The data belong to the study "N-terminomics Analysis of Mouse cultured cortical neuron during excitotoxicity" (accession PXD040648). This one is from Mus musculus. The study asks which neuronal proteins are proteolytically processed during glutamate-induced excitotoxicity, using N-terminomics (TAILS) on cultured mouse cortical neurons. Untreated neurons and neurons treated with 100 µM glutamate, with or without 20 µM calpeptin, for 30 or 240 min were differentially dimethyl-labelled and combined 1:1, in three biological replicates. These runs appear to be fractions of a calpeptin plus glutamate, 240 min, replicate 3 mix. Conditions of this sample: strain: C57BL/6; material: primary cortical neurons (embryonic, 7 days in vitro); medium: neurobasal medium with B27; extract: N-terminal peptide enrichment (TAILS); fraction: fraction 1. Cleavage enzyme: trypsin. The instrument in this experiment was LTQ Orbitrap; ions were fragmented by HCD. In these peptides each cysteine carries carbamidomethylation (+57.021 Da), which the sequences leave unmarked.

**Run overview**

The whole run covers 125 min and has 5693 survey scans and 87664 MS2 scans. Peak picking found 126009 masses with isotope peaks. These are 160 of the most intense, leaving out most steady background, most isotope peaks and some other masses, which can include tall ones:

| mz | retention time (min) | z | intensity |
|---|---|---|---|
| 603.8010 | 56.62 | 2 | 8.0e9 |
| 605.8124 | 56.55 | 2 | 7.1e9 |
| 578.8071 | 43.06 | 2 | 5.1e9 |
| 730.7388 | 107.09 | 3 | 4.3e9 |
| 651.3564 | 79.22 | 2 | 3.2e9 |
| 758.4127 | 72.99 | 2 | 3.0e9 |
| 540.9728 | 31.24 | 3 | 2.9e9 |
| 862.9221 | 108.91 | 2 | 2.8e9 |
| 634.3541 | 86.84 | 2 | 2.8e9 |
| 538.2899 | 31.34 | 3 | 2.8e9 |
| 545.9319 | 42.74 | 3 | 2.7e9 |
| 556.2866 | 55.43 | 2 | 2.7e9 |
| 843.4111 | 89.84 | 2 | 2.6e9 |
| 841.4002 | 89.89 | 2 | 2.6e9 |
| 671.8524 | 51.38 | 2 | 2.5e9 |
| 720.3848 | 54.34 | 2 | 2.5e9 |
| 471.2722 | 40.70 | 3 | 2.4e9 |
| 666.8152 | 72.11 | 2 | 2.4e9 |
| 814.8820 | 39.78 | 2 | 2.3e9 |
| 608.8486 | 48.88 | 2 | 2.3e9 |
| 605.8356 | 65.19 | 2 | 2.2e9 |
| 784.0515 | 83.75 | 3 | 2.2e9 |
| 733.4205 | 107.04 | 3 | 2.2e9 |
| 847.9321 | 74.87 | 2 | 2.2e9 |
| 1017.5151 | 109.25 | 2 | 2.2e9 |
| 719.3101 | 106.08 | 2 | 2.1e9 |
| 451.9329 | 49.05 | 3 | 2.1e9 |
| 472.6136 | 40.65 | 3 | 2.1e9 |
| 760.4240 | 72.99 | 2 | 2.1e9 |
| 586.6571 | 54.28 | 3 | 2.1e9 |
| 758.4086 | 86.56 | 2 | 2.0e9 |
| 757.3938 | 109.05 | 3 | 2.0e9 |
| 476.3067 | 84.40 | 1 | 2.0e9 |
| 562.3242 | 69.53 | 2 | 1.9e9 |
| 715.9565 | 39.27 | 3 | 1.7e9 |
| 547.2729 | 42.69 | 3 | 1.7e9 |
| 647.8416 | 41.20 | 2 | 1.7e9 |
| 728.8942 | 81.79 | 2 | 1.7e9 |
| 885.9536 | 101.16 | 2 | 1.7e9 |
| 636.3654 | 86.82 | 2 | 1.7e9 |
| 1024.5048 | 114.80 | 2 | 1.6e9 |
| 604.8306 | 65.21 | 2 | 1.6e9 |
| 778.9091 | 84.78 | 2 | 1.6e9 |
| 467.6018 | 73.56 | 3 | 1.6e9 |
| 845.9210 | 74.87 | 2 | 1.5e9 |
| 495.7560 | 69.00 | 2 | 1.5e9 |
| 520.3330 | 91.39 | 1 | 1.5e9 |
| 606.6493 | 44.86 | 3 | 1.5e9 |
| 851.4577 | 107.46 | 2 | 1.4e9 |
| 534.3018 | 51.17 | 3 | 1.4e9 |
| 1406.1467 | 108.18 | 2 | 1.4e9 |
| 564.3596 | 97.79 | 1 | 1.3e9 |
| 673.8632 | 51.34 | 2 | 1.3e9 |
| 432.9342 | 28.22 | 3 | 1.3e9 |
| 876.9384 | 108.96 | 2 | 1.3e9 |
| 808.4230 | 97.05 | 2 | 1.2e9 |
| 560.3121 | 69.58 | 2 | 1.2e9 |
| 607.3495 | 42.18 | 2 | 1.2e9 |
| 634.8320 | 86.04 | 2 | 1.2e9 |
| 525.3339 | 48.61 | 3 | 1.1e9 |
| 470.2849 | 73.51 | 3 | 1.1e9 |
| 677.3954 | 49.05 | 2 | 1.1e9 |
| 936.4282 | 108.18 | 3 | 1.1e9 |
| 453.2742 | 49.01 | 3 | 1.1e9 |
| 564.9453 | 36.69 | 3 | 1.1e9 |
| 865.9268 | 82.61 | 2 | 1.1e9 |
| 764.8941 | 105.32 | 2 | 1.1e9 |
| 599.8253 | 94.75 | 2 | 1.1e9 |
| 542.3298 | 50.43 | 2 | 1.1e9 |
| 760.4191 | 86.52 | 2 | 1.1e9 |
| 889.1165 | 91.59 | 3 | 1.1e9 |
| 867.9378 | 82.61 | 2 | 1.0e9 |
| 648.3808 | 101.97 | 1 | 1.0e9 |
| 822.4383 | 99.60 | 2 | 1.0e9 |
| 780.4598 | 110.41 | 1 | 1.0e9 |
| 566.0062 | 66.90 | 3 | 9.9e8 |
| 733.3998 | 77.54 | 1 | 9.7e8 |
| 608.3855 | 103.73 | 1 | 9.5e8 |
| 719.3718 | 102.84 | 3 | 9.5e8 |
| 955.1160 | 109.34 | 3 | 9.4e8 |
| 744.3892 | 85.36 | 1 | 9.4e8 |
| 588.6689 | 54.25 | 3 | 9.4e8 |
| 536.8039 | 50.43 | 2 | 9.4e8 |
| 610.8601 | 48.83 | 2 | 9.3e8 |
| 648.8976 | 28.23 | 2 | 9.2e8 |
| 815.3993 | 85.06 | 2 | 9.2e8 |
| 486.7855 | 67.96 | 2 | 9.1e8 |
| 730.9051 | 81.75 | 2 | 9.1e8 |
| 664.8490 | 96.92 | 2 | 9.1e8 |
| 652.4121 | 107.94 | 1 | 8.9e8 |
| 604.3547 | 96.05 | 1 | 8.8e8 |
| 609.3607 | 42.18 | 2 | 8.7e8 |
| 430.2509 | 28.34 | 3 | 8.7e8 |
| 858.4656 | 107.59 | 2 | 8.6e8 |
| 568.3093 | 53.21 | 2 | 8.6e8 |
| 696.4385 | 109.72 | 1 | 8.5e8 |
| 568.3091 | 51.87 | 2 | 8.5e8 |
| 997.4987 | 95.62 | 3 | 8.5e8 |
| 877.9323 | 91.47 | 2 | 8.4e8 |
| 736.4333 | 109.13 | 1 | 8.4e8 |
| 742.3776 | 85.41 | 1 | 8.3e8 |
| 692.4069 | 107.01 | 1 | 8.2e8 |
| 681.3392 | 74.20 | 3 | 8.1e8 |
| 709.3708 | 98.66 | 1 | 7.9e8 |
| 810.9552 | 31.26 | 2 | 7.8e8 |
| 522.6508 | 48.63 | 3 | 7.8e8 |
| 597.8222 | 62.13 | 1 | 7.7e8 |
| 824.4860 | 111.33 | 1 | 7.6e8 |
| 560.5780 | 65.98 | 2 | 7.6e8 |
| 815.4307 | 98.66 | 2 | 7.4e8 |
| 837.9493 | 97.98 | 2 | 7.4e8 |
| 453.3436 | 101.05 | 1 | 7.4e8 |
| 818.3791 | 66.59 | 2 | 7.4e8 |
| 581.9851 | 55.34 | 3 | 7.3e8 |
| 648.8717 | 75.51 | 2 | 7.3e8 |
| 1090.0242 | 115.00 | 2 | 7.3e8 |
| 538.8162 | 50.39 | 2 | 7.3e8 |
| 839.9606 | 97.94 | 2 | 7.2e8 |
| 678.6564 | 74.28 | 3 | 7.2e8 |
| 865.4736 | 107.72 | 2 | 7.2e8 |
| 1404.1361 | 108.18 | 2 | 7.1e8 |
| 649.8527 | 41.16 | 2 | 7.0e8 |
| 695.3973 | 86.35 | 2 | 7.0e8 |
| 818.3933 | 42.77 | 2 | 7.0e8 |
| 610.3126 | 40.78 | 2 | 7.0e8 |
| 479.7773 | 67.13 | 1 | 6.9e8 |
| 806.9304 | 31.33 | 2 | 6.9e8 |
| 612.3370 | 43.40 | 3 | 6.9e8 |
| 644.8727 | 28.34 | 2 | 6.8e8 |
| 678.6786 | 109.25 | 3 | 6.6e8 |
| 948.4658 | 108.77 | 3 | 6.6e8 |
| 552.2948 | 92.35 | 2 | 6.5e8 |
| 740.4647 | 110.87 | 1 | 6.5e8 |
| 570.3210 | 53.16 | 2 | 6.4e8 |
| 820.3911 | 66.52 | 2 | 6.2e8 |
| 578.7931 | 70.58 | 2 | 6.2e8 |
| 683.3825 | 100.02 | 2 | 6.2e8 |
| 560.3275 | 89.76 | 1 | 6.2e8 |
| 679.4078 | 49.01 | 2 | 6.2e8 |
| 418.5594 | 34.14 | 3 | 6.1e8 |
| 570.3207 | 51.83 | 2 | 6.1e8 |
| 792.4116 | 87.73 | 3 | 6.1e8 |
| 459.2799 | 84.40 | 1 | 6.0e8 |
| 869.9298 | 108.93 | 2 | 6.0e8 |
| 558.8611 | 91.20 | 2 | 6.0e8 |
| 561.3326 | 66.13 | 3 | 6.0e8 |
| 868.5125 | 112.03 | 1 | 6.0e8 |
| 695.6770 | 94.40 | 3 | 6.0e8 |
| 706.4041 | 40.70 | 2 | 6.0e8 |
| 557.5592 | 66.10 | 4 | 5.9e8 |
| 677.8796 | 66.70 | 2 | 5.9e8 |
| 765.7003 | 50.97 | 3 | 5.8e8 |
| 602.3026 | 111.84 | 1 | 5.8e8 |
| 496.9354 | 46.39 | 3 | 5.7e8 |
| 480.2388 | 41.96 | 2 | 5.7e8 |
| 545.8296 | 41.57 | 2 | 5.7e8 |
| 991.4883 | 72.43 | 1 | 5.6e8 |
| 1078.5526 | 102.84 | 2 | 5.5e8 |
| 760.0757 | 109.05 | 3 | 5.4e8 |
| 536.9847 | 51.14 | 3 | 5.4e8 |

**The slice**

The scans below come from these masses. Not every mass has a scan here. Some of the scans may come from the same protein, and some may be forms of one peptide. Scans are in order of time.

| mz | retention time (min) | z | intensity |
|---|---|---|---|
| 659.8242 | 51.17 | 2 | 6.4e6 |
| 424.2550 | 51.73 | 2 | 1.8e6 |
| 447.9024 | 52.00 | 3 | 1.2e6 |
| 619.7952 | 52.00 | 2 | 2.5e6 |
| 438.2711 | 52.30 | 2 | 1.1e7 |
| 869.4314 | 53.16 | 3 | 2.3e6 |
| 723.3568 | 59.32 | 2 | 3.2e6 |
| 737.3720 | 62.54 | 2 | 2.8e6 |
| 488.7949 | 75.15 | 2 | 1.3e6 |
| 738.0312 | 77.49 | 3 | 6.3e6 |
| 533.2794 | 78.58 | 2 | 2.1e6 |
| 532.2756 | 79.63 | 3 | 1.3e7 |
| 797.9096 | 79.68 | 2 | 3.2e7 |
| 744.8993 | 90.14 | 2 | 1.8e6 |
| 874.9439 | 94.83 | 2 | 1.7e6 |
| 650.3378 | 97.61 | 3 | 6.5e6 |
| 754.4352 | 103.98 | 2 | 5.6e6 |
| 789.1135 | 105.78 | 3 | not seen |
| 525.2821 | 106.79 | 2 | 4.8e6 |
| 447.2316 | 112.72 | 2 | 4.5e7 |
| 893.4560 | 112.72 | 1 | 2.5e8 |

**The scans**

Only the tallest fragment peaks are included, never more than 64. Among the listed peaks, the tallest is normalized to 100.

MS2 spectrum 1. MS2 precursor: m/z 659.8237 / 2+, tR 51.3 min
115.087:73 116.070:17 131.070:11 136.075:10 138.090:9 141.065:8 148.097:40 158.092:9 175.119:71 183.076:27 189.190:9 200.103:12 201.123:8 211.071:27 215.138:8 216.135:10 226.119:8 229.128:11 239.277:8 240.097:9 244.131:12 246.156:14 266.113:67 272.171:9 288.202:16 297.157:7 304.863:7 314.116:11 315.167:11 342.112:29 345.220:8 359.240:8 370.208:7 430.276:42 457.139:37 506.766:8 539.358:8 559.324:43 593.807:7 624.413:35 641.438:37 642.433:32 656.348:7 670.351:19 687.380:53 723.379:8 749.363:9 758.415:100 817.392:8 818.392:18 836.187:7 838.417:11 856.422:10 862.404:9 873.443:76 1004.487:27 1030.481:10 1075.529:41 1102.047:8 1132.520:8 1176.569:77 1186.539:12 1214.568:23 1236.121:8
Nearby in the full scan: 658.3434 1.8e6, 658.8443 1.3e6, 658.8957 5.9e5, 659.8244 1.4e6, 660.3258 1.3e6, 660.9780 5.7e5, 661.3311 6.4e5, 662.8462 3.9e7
Shortlist: {"(me2)-NTAMDAQEALAR": 0.90}
Assigned peaks: 115.09 is a1+; 158.09 is y1-NH3+; 175.12 is y1+; 200.10 is int(AQ); 216.14 is a2+; 226.12 is b2-H2O+; 229.13 is y2-NH3+; 244.13 is b2+; 246.16 is y2+; 297.16 is b3-H2O+; 315.17 is b3+; 359.24 is y3+; 430.28 is y4+; 559.32 is y5+; 670.35 is y6-NH3+; 687.38 is y6+; 758.42 is y7+; 856.42 is y8-NH3+; 873.44 is y8+; 1004.49 is y9+; 1075.53 is y10+; 1176.57 is y11+

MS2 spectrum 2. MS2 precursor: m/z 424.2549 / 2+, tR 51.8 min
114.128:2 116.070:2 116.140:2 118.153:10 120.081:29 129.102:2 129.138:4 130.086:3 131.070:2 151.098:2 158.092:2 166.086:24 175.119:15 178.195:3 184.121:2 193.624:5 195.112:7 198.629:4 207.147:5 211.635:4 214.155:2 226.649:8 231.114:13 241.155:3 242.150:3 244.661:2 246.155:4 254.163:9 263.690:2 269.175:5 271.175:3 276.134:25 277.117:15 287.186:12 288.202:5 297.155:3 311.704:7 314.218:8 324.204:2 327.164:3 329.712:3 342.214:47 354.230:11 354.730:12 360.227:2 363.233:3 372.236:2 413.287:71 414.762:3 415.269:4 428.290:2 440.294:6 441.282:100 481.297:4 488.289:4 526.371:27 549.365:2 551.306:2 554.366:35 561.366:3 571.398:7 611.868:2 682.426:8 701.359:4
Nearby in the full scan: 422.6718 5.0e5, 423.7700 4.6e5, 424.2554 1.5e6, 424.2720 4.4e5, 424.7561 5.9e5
Shortlist: {"K(me2)GQVIQF": 0.75}
Assigned peaks: 120.08 is F immonium; 129.14 is a1+; 166.09 is y1+; 214.16 is b2+; 242.15 is int(IQ); 269.18 is b5-NH3++; 276.13 is y2-H2O+; 277.12 is y2-NH3+; 314.22 is a3+; 324.20 is b3-H2O+; 342.21 is b3+; 413.29 is a4+; 441.28 is b4+; 488.29 is y4-H2O+; 526.37 is a5+; 554.37 is b5+; 682.43 is b6+

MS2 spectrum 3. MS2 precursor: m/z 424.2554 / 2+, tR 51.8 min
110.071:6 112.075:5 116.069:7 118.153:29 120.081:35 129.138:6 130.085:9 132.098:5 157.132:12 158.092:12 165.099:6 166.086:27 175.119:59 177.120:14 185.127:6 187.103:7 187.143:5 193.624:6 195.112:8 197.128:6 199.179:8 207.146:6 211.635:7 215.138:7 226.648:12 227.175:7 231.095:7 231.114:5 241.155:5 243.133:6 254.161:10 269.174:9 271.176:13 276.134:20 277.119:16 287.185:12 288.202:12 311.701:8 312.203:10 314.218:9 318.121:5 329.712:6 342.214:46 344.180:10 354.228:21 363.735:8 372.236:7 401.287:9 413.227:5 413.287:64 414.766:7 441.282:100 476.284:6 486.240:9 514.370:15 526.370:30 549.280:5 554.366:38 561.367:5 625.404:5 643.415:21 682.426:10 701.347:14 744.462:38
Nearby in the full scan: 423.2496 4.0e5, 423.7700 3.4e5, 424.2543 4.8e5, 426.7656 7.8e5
Shortlist: {"K(me2)GQVIQF": 0.90}
Assigned peaks: 120.08 is F immonium; 129.14 is a1+; 166.09 is y1+; 197.13 is b2-NH3+; 269.17 is b5-NH3++; 276.13 is y2-H2O+; 277.12 is y2-NH3+; 314.22 is a3+; 342.21 is b3+; 413.29 is a4+; 441.28 is b4+; 526.37 is a5+; 554.37 is b5+; 682.43 is b6+

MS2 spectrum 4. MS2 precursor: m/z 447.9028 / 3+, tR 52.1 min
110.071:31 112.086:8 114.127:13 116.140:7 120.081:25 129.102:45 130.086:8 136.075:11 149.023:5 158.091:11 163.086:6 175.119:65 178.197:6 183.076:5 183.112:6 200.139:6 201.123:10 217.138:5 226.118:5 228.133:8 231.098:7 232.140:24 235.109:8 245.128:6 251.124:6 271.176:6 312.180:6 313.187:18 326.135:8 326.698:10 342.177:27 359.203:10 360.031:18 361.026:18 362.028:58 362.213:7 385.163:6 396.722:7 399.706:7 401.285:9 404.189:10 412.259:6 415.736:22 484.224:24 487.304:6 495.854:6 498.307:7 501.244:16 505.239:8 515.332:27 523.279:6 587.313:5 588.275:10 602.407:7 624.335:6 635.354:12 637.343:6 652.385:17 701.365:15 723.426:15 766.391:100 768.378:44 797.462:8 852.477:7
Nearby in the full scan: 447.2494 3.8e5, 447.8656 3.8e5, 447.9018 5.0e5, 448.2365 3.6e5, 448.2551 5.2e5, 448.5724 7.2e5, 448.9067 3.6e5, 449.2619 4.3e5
Shortlist: {"(me2)-QADFEAHNILR": 0.90}
Assigned peaks: 110.07 is H immonium; 112.09 is R-NH3 immonium; 120.08 is F immonium; 129.10 is a1+; 158.09 is y1-NH3+; 175.12 is y1+; 200.14 is a2+; 228.13 is b2+; 271.18 is y2-NH3+; 326.14 is b3-NH3+; 326.70 is y5++; 362.21 is y6++; 401.29 is y3+; 498.31 is y4-NH3+; 515.33 is y4+; 635.35 is y5-NH3+; 652.39 is y5+; 723.43 is y6+; 852.48 is y7+

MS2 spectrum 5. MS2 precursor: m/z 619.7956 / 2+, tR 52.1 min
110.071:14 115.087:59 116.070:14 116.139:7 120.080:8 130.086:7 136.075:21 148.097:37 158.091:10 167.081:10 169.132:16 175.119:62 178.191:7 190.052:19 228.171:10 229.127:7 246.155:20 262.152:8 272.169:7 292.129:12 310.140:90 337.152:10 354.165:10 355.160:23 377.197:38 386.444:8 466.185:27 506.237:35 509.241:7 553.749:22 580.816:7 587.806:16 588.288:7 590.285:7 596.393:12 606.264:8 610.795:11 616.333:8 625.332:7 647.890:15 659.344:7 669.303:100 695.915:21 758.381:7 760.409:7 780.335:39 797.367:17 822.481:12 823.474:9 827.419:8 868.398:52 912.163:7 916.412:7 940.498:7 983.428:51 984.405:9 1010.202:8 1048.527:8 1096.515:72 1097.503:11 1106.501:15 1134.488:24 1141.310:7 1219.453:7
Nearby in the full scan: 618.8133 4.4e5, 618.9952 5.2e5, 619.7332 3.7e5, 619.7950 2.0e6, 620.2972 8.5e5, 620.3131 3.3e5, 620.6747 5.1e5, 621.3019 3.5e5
Shortlist: {"(me2)-NLDAQYEMAR": 0.90}
Assigned peaks: 115.09 is a1+; 136.08 is Y immonium; 158.09 is y1-NH3+; 175.12 is y1+; 228.17 is a2+; 229.13 is y2-NH3+; 246.16 is y2+; 292.13 is int(QY); 354.17 is b3-NH3+; 377.20 is y3+; 506.24 is y4+; 610.80 is precursor-H2O++; 669.30 is y5+; 780.34 is y6-NH3+; 797.37 is y6+; 868.40 is y7+; 983.43 is y8+; 1096.52 is y9+

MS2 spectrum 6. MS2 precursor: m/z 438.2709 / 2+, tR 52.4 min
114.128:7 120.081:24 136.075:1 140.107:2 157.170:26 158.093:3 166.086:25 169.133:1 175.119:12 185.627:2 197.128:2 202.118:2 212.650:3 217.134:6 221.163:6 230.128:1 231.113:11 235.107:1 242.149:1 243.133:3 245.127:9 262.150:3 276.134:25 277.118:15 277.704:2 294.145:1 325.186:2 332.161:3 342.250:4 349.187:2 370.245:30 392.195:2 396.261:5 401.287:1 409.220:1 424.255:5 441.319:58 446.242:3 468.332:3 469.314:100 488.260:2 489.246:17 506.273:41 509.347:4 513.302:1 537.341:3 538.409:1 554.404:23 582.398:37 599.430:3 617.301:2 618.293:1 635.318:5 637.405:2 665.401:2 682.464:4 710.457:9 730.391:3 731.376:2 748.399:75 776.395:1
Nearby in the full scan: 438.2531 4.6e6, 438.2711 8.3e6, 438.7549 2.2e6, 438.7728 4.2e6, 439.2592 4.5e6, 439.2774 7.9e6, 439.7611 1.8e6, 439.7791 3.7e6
Against scan 3, this peptide measures about 28.03 Da heavier. Shared peaks include scan 3's y1+. Shifted by that mass: that scan's b3+ to 370.25, b4+ to 469.31, b5+ to 582.40, b6+ to 710.46.
Shortlist: {"(me2)-K(me2)GQVIQF": 0.90}
Assigned peaks: 120.08 is F immonium; 157.17 is a1+; 166.09 is y1+; 242.15 is int(IQ); 276.13 is y2-H2O+; 277.12 is y2-NH3+; 294.15 is y2+; 342.25 is a3+; 370.25 is b3+; 441.32 is a4+; 469.31 is b4+; 554.40 is a5+; 582.40 is b5+; 682.46 is a6+; 710.46 is b6+

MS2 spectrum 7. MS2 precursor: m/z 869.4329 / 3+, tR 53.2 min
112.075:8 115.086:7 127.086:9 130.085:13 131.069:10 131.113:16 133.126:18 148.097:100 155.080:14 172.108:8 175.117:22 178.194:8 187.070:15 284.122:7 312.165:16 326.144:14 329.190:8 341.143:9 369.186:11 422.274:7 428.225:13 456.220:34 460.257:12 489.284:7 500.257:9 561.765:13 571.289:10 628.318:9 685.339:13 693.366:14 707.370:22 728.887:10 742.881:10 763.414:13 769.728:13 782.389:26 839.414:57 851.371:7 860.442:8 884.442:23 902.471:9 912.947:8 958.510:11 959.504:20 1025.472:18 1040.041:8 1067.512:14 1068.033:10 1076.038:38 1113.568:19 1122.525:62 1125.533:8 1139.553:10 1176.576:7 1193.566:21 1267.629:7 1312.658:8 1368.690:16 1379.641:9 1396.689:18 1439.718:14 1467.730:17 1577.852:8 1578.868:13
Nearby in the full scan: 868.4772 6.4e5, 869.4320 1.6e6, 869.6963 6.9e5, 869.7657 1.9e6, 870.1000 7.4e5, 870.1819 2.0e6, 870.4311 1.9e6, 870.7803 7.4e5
Shortlist: {"(ac)-AGERPPLRGPGPGEAPGEGPGGAGGGPGR": 0.99}
Assigned peaks: 127.09 is int(GP-CO); 155.08 is int(GP); 175.12 is y1+; 187.07 is int(GE); 284.12 is int(PGE); 312.17 is y3-NH3+; 329.19 is y3+; 341.14 is int(GPGE); 369.19 is y4-NH3+; 428.23 is a4+; 456.22 is b4+; 460.26 is b8++; 500.26 is y6+; 561.77 is y14++; 571.29 is y7+; 628.32 is y8+; 685.34 is y9+; 707.37 is b14++; 742.88 is b15++; 763.41 is b7+; 769.73 is y26+++; 782.39 is y10+; 839.41 is y11+; 884.44 is b18++; 902.47 is b8-NH3+; 912.95 is b19++; 958.51 is b9-H2O+; 959.50 is b9-NH3+; 1025.47 is y13+; 1067.51 is y25-NH3++; 1076.04 is y25++; 1113.57 is b11-NH3+; 1122.53 is y14+; 1139.55 is b26++; 1193.57 is y15+; 1379.64 is y17+; 1396.69 is b14-NH3+; 1467.73 is b15-NH3+

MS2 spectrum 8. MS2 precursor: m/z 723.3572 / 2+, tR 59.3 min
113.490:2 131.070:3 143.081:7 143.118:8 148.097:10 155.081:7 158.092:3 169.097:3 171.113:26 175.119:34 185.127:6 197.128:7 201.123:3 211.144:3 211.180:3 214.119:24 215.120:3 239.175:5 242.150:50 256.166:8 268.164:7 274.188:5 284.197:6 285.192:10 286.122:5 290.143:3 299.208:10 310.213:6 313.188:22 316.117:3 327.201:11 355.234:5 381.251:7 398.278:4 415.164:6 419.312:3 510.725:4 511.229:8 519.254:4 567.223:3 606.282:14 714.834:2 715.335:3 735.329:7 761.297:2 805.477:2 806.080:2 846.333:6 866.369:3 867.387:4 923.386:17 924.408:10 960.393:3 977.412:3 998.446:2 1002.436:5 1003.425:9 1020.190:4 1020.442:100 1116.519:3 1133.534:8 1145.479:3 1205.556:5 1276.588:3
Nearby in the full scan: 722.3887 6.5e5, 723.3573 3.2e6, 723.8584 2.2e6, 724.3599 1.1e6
Shortlist: {"VAAALPGMESTQDR": 0.99}
Assigned peaks: 143.08 is int(AA); 143.12 is a2+; 155.08 is int(PG); 158.09 is y1-NH3+; 171.11 is b2+; 175.12 is y1+; 185.13 is int(AL); 211.14 is int(LP); 214.12 is int(AAA); 215.12 is int(AAA) isotope; 242.15 is b3+; 256.17 is int(AAL); 268.16 is int(LPG); 285.19 is a4+; 286.12 is int(PGM); 290.14 is y2+; 313.19 is b4+; 327.20 is int(AAAL); 415.16 is int(PGME); 510.73 is y9++; 519.25 is y4+; 606.28 is y5+; 735.33 is y6+; 866.37 is y7+; 923.39 is y8+; 1002.44 is y9-H2O+; 1003.43 is y9-NH3+; 1020.44 is y9+; 1133.53 is y10+

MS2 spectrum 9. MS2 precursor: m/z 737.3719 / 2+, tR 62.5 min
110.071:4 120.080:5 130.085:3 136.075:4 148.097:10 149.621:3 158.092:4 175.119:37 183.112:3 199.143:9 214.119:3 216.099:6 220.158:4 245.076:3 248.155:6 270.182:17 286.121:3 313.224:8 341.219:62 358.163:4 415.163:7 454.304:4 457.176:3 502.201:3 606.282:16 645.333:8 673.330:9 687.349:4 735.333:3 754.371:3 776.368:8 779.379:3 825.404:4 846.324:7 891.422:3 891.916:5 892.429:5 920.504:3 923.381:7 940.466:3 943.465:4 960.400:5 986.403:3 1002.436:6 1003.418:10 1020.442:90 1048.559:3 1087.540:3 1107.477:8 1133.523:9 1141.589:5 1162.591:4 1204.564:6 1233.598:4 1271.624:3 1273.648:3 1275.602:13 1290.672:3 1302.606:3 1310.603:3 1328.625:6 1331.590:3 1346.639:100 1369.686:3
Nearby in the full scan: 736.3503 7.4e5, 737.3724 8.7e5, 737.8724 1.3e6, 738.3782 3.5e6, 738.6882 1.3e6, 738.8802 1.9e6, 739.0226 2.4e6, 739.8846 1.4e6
Against scan 8, the neutral mass is about 28.03 Da heavier. The peaks in common include scan 8's y1+, y5+, y6+, y9+ and y10+. Moved by the same mass: scan 8's b2+ to 199.14, b3+ to 270.18, b4+ to 341.22.
Shortlist: {"(me2)-VAAALPGMESTQDR": 0.90}
Assigned peaks: 158.09 is y1-NH3+; 175.12 is y1+; 199.14 is b2+; 214.12 is int(AAA); 270.18 is b3+; 286.12 is int(PGM); 313.22 is a4+; 341.22 is b4+; 415.16 is int(PGME); 454.30 is b5+; 502.20 is int(PGMES); 606.28 is y5+; 735.33 is y6+; 1002.44 is y9-H2O+; 1003.42 is y9-NH3+; 1020.44 is y9+; 1133.52 is y10+; 1204.56 is y11+; 1275.60 is y12+; 1328.63 is y13-H2O+; 1346.64 is y13+

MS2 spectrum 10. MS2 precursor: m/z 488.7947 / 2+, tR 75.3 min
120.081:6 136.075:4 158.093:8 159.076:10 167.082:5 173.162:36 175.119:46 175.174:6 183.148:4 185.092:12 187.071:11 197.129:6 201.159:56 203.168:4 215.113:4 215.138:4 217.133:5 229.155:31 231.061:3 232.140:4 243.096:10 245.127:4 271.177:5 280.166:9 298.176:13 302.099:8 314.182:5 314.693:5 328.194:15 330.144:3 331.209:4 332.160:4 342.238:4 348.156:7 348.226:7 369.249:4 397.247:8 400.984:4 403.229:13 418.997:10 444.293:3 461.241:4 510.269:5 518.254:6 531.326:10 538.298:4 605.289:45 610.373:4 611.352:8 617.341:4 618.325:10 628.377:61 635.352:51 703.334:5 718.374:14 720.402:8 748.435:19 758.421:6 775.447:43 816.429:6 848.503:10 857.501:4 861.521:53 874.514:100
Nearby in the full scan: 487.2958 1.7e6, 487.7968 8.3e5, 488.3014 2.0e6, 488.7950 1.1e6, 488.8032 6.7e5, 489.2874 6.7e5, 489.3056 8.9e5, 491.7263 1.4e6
Shortlist: {"(me2)-SLIPSYIR": 0.90}
Assigned peaks: 136.08 is Y immonium; 158.09 is y1-NH3+; 175.12 is y1+; 201.16 is a2+; 229.16 is b2+; 271.18 is y2-NH3+; 280.17 is int(IPS-H2O); 298.18 is int(IPS); 330.14 is int(PSY-H2O); 342.24 is b3+; 348.16 is int(PSY); 461.24 is int(IPSY); 538.30 is y4+; 617.34 is y5-H2O+; 618.33 is y5-NH3+; 635.35 is y5+; 748.44 is y6+; 861.52 is y7+

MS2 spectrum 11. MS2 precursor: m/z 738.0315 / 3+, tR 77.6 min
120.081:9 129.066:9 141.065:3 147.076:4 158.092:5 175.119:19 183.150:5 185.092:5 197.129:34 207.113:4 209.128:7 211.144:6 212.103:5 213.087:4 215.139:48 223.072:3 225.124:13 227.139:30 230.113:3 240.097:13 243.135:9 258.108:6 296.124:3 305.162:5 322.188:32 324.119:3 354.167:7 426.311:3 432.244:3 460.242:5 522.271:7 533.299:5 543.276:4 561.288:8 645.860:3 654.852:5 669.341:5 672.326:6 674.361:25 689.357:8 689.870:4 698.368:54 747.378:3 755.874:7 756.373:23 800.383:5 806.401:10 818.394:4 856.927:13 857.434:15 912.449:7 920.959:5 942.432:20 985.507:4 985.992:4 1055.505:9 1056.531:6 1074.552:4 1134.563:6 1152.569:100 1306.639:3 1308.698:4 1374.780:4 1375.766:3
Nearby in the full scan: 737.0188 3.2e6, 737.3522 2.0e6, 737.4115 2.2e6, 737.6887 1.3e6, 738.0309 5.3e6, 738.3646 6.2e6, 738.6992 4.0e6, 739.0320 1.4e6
Shortlist: {"ELEQTTDSK(me2)PLGESFAEFR": 0.90}
Assigned peaks: 120.08 is F immonium; 158.09 is y1-NH3+; 175.12 is y1+; 183.15 is int(PL-CO); 211.14 is int(PL); 212.10 is int(QT-H2O); 215.14 is a2+; 225.12 is b2-H2O+; 230.11 is int(QT); 240.10 is int(EQ-H2O); 243.14 is b2+; 258.11 is int(EQ); 305.16 is y2-NH3+; 322.19 is y2+; 354.17 is b3-H2O+; 460.24 is int(TDSK(me2)); 522.27 is y4+; 654.85 is y11++; 669.34 is y5+; 689.36 is y12-H2O++; 698.37 is y12++; 756.37 is y6+; 806.40 is y14++; 856.93 is y15++; 857.43 is y15++ isotope; 912.45 is y16-NH3++; 920.96 is y16++; 942.43 is y8+; 1134.56 is y10-H2O+; 1152.57 is y10+; 1308.70 is y11+

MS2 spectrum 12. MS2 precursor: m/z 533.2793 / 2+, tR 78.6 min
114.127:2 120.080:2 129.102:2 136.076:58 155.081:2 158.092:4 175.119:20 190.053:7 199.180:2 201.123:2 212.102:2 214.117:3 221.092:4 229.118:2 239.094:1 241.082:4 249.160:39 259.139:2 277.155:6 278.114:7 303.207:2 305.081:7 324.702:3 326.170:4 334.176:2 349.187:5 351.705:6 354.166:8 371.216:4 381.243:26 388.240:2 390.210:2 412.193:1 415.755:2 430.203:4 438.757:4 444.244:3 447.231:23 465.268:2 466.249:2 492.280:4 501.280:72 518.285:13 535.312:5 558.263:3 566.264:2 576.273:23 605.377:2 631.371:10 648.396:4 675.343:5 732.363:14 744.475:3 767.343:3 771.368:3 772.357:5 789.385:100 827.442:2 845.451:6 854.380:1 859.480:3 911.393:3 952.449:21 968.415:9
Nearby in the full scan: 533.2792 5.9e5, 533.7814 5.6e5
Shortlist: {"(ac)-M(ox)DLLFGRR": 0.99}
Assigned peaks: 120.08 is F immonium; 158.09 is y1-NH3+; 175.12 is y1+; 190.05 is b1+; 241.08 is b2-CH4SO+; 305.08 is b2+; 324.70 is y5++; 354.17 is b3-CH4SO+; 371.22 is y3-NH3+; 381.24 is y6++; 388.24 is y3+; 438.76 is y7++; 501.28 is precursor-CH4SO++; 518.29 is y4-NH3+; 535.31 is y4+; 631.37 is y5-NH3+; 648.40 is y5+; 827.44 is b7-CH4SO+; 859.48 is y7-NH3+

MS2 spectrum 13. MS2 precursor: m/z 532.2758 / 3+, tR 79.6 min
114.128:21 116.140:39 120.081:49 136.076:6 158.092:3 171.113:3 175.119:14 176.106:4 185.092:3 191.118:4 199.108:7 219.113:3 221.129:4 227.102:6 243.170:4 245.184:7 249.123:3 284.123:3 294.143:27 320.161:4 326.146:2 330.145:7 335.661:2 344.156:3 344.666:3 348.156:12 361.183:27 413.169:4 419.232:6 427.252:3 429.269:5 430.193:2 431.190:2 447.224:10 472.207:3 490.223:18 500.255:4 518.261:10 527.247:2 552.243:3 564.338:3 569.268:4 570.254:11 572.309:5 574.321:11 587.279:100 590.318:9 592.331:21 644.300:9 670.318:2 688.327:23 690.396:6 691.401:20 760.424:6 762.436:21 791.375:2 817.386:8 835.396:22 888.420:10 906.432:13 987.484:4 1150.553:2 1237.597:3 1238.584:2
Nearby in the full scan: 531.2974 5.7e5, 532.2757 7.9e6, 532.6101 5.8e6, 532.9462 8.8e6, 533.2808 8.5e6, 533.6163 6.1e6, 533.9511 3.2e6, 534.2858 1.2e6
Shortlist: {"(me2)-ITPSYVAFTPEGER": 0.90}
Assigned peaks: 114.13 is a1+; 120.08 is F immonium; 136.08 is Y immonium; 158.09 is y1-NH3+; 171.11 is int(VA); 175.12 is y1+; 185.09 is int(PS); 191.12 is int(AF-CO); 199.11 is int(TP); 219.11 is int(AF); 221.13 is int(FT-CO); 227.10 is int(PE); 243.17 is b2+; 249.12 is int(FT); 284.12 is int(PEG); 294.14 is y5++; 320.16 is int(AFT); 330.15 is int(PSY-H2O); 335.66 is y6-H2O++; 344.16 is y3-NH3+; 344.67 is y6++; 348.16 is int(PSY); 361.18 is y3+; 413.17 is int(PEGE); 419.23 is int(VAFT); 427.25 is b4+; 447.22 is int(PSYV); 490.22 is y4+; 518.26 is int(PSYVA); 569.27 is y5-H2O+; 570.25 is y5-NH3+; 572.31 is b5-H2O+; 587.28 is y5+; 590.32 is b5+; 670.32 is y6-H2O+; 688.33 is y6+; 760.42 is b7+; 817.39 is y7-H2O+; 835.40 is y7+; 888.42 is y8-H2O+; 906.43 is y8+; 987.48 is y9-H2O+; 1150.55 is y10-H2O+; 1237.60 is y11-H2O+

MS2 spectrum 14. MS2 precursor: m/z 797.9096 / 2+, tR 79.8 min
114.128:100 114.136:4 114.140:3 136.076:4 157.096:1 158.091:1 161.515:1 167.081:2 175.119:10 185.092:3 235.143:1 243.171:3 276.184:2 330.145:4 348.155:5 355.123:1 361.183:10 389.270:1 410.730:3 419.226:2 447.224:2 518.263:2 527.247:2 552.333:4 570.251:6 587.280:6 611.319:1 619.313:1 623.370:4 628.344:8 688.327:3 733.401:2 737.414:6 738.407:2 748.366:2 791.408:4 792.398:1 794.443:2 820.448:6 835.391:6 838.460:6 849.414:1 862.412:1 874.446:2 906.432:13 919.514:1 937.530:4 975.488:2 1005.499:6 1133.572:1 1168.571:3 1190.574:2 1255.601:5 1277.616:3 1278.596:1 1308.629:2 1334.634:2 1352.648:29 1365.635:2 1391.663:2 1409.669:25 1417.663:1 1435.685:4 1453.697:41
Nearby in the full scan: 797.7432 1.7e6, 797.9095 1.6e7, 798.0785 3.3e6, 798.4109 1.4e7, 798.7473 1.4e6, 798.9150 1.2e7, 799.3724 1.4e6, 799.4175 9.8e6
Same neutral mass as scan 13, at another charge and at about the same time. The peaks in common include scan 13's b2+, y1+, y3+, y5+, y6+, y7+ and y8+.
Shortlist: {"(me2)-ITPSYVAFTPEGER": 0.90}
Assigned peaks: 114.13 is a1+; 136.08 is Y immonium; 157.10 is int(PS-CO); 158.09 is y1-NH3+; 167.08 is int(PS-H2O); 175.12 is y1+; 185.09 is int(PS); 243.17 is b2+; 330.15 is int(PSY-H2O); 348.16 is int(PSY); 361.18 is y3+; 447.22 is int(PSYV); 518.26 is int(PSYVA); 570.25 is y5-NH3+; 587.28 is y5+; 688.33 is y6+; 835.39 is y7+; 906.43 is y8+; 1005.50 is y9+; 1168.57 is y10+; 1255.60 is y11+; 1334.63 is y12-H2O+; 1352.65 is y12+; 1435.69 is y13-H2O+; 1453.70 is y13+

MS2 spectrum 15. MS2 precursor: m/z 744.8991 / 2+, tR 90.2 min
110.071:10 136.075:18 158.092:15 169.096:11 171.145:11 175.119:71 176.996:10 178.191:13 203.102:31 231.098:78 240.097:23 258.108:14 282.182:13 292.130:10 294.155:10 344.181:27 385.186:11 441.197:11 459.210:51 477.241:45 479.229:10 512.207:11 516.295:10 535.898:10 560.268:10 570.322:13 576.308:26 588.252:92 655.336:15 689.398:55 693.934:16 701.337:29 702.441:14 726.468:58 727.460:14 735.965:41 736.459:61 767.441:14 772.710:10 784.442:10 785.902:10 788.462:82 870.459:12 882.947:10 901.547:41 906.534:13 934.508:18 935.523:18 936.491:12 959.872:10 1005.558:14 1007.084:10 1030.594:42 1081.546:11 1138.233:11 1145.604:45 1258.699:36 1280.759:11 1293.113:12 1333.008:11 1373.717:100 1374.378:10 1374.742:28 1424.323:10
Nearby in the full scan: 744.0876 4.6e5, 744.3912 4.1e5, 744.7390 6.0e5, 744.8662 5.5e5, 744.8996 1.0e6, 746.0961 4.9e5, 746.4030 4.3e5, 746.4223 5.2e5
Shortlist: {"(me2)-SDIDEIVLVGGSTR": 0.90}
Assigned peaks: 158.09 is y1-NH3+; 175.12 is y1+; 203.10 is a2+; 231.10 is b2+; 344.18 is b3+; 441.20 is b4-H2O+; 459.21 is b4+; 477.24 is y5+; 576.31 is y6+; 588.25 is b5+; 689.40 is y7+; 701.34 is b6+; 788.46 is y8+; 901.55 is y9+; 1030.59 is y10+; 1145.60 is y11+; 1258.70 is y12+; 1373.72 is y13+

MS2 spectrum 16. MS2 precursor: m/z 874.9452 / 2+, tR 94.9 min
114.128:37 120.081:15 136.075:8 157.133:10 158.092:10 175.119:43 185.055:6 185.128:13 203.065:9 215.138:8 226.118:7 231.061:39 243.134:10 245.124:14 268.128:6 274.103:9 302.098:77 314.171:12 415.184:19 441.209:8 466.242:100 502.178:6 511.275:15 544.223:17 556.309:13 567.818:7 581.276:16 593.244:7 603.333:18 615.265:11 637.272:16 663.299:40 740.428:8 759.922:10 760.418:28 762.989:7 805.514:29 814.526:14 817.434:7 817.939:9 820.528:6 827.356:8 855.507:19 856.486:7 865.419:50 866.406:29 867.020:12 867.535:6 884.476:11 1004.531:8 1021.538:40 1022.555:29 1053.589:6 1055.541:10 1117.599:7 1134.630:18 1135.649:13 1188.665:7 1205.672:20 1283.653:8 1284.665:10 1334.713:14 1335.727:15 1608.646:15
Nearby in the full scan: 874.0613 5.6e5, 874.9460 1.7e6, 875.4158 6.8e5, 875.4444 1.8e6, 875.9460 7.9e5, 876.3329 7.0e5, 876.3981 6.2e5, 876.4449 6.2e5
Shortlist: {"DDALEAIK(me2)GNLDGFSR": 0.90}
Assigned peaks: 120.08 is F immonium; 157.13 is int(AL-CO); 158.09 is y1-NH3+; 175.12 is y1+; 185.13 is int(AL); 203.07 is a2+; 215.14 is int(LE-CO); 231.06 is b2+; 243.13 is int(LE); 245.12 is y2-NH3+; 274.10 is a3+; 302.10 is b3+; 314.17 is int(ALE); 415.18 is b4+; 466.24 is y4+; 511.28 is y9++; 544.22 is b5+; 567.82 is y10++; 581.28 is y5+; 603.33 is y11++; 615.27 is b6+; 759.92 is y14++; 817.43 is y15++; 817.94 is y15++ isotope; 856.49 is a8+; 865.42 is y8+; 884.48 is b8+; 1004.53 is y9-NH3+; 1021.54 is y9+; 1055.54 is b10+; 1117.60 is y10-NH3+; 1134.63 is y10+; 1205.67 is y11+; 1283.65 is b12+; 1284.67 is b12+ isotope; 1334.71 is y12+; 1335.73 is y12+ isotope

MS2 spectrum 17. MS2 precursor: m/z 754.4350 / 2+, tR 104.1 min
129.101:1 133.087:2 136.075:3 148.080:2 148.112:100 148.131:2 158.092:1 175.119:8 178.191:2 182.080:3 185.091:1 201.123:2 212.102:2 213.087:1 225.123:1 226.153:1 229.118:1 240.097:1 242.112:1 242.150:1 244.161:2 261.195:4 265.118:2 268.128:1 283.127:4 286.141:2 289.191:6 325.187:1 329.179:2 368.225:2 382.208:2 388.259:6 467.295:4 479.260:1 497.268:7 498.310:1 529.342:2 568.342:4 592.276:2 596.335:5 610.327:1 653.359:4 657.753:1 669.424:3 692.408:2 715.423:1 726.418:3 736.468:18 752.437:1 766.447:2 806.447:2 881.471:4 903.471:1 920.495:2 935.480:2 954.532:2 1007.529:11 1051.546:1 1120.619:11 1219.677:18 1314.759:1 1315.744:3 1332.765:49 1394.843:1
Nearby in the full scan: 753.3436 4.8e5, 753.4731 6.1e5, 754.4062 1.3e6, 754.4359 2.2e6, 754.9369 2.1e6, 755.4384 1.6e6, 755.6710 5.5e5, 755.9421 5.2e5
Shortlist: {"(me2)-FIVLSNNYLQIR": 0.90}
Assigned peaks: 136.08 is Y immonium; 148.11 is a1+; 158.09 is y1-NH3+; 175.12 is y1+; 201.12 is int(LS); 242.15 is int(LQ); 261.20 is a2+; 289.19 is b2+; 388.26 is b3+; 529.34 is y4+; 692.41 is y5+; 806.45 is y6+; 903.47 is y7-NH3+; 920.50 is y7+; 1007.53 is y8+; 1120.62 is y9+; 1219.68 is y10+; 1314.76 is y11-H2O+; 1315.74 is b11-H2O+; 1332.77 is y11+

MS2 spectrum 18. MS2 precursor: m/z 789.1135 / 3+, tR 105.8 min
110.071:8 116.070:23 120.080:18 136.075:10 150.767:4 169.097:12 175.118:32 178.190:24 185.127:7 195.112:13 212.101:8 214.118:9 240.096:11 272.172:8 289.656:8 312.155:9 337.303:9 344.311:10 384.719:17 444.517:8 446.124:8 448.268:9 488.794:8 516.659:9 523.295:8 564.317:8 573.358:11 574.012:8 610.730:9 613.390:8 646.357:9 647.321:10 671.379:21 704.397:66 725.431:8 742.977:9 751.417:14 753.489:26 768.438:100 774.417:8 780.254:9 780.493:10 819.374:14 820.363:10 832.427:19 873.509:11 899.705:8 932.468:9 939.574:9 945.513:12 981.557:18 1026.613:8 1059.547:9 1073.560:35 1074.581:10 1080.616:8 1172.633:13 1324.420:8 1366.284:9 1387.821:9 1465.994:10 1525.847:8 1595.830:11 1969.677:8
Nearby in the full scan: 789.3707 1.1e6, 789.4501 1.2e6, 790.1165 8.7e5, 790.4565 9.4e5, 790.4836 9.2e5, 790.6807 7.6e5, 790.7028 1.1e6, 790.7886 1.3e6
Shortlist: {"GEINFK(me)D(me)IQVIVNVPPTVQAR": 0.20, "GE(me)INFK(me)DIQVIVNVPPTVQAR": 0.15, "GE(me)INFKD(me)IQVIVNVPPTVQAR": 0.05}
Assigned peaks for the leading candidate: 120.08 is F immonium; 175.12 is y1+; 384.72 is y7++; 671.38 is y6+; 751.42 is y7-NH3+; 768.44 is y7+; 832.43 is b7+; 945.51 is b8+; 981.56 is y9+; 1073.56 is b9+; 1080.62 is y10+; 1172.63 is b10+

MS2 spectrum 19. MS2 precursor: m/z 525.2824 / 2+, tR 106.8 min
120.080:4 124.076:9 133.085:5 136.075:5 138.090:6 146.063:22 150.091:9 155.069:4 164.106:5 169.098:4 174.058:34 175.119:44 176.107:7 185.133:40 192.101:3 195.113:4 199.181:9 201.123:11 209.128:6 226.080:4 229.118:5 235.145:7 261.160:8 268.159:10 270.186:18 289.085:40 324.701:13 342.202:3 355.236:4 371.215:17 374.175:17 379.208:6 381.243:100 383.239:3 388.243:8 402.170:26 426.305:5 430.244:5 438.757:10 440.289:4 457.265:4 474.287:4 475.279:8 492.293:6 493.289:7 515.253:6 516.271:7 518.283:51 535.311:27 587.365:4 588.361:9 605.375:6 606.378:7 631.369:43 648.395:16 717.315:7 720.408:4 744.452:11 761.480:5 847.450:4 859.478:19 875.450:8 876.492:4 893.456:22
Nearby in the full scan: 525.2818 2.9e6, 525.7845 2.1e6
Relative to scan 12, the neutral mass is about 15.99 Da lighter. Recurring here: that scan's y1+, y3+, y4+, y5+, y5++, y6++ and y7++. Shifted by that mass: scan 12's b1+ to 174.06, b2+ to 289.09.
Shortlist: {"(ac)-MDLLFGRR": 0.99}
Assigned peaks: 120.08 is F immonium; 146.06 is a1+; 174.06 is b1+; 175.12 is y1+; 201.12 is int(DL-CO); 229.12 is int(DL); 261.16 is int(LF); 268.16 is y4++; 289.09 is b2+; 324.70 is y5++; 342.20 is int(DLL); 371.22 is y3-NH3+; 374.18 is a3+; 381.24 is y6++; 388.24 is y3+; 402.17 is b3+; 430.24 is y7-NH3++; 438.76 is y7++; 515.25 is b4+; 518.28 is y4-NH3+; 535.31 is y4+; 631.37 is y5-NH3+; 648.40 is y5+; 744.45 is y6-NH3+; 761.48 is y6+; 847.45 is a7+; 859.48 is y7-NH3+; 875.45 is b7+

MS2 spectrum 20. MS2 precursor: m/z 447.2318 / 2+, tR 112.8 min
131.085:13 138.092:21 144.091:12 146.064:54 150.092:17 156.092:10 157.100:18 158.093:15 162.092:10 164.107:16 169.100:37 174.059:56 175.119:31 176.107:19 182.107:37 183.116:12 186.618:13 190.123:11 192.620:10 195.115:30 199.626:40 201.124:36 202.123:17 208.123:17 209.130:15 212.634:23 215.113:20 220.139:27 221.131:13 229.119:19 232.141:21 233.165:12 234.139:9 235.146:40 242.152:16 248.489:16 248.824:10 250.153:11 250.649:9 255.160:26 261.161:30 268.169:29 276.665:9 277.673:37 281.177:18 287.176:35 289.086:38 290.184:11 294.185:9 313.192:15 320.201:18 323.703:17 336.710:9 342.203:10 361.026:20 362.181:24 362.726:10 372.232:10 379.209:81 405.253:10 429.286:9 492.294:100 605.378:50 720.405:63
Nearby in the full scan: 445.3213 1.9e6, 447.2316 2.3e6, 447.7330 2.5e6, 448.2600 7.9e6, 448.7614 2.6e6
Relative to scan 19, the neutral mass is about 156.10 Da lighter. The peaks in common include scan 19's b1+, b2+ and y1+. Moved by the same mass: that scan's y3+ to 232.14 (y2+ here), y4+ to 379.21 (y3+ here), y5+ to 492.29 (y4+ here), y6+ to 605.38 (y5+ here).
Shortlist: {"(ac)-MDLLFGR": 0.99}
Assigned peaks: 146.06 is a1+; 158.09 is y1-NH3+; 174.06 is b1+; 175.12 is y1+; 215.11 is y2-NH3+; 232.14 is y2+; 289.09 is b2+; 342.20 is int(DLL); 362.18 is y3-NH3+; 379.21 is y3+; 492.29 is y4+; 605.38 is y5+; 720.41 is y6+

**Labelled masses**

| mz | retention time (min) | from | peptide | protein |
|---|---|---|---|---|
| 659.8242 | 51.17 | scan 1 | (me2)-NTAMDAQEALAR | Rsrc2 |
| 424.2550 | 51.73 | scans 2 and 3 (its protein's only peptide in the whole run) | K(me2)GQVIQF | Rpl36a (rests on one peptide) |
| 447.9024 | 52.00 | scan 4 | (me2)-QADFEAHNILR | Gmps |
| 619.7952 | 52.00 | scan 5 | (me2)-NLDAQYEMAR | Rsrc2 |
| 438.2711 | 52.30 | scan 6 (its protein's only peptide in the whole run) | (me2)-K(me2)GQVIQF | Rpl36a (rests on one peptide) |
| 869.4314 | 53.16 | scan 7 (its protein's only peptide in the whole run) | (ac)-AGERPPLRGPGPGEAPGEGPGGAGGGPGR | Tesk1 (rests on one peptide) |
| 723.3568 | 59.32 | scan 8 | VAAALPGMESTQDR | Rab6a |
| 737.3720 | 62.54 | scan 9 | (me2)-VAAALPGMESTQDR | Rab6a |
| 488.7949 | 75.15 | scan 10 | (me2)-SLIPSYIR | Rab6a (or a close relative) |
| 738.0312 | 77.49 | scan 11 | ELEQTTDSK(me2)PLGESFAEFR | Synrg |
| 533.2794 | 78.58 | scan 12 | (ac)-M(ox)DLLFGRR | Chmp2a |
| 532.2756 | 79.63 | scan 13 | (me2)-ITPSYVAFTPEGER | Hspa5 |
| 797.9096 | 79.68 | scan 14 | (me2)-ITPSYVAFTPEGER | Hspa5 |
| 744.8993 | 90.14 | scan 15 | (me2)-SDIDEIVLVGGSTR | Hspa5 |
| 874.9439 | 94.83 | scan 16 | DDALEAIK(me2)GNLDGFSR | Synrg |
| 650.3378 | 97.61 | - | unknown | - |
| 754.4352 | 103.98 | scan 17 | (me2)-FIVLSNNYLQIR | Ncam1 |
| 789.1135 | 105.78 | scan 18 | GEINFK(me)D(me)IQVIVNVPPTVQAR (only a guess) | Ncam1, if the peptide is right |
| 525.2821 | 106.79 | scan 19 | (ac)-MDLLFGRR | Chmp2a |
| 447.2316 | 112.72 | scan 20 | (ac)-MDLLFGR | Chmp2a |
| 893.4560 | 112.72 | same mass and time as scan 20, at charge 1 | (ac)-MDLLFGR | Chmp2a |

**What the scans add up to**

- Scans 1 and 5: 2 peptides of Arginine/serine-rich coiled-coil protein 2 (Rsrc2, A2RTL5). These scans cover residues 171-182 and 344-353 of its 376 residues.
- Scans 8, 9 and 10: 2 peptides of Ras-related protein Rab-6A (Rab6a, P35279). These scans cover residues 77-84 and 170-183 of its 208 residues. 1 of the peptides could also come from a close relative.
- Scans 11 and 16: 2 peptides of Synergin gamma (Synrg, Q5SV85). These scans cover residues 164-179 and 540-558 of its 1306 residues.
- Scans 12, 19 and 20: 2 peptides of Charged multivesicular body protein 2a (Chmp2a, Q9DB34). These scans cover residues 1-8 of its 222 residues.
- Scans 13, 14 and 15: 2 peptides of Endoplasmic reticulum chaperone BiP (Hspa5, P20029). These scans cover residues 62-75 and 355-368 of its 655 residues.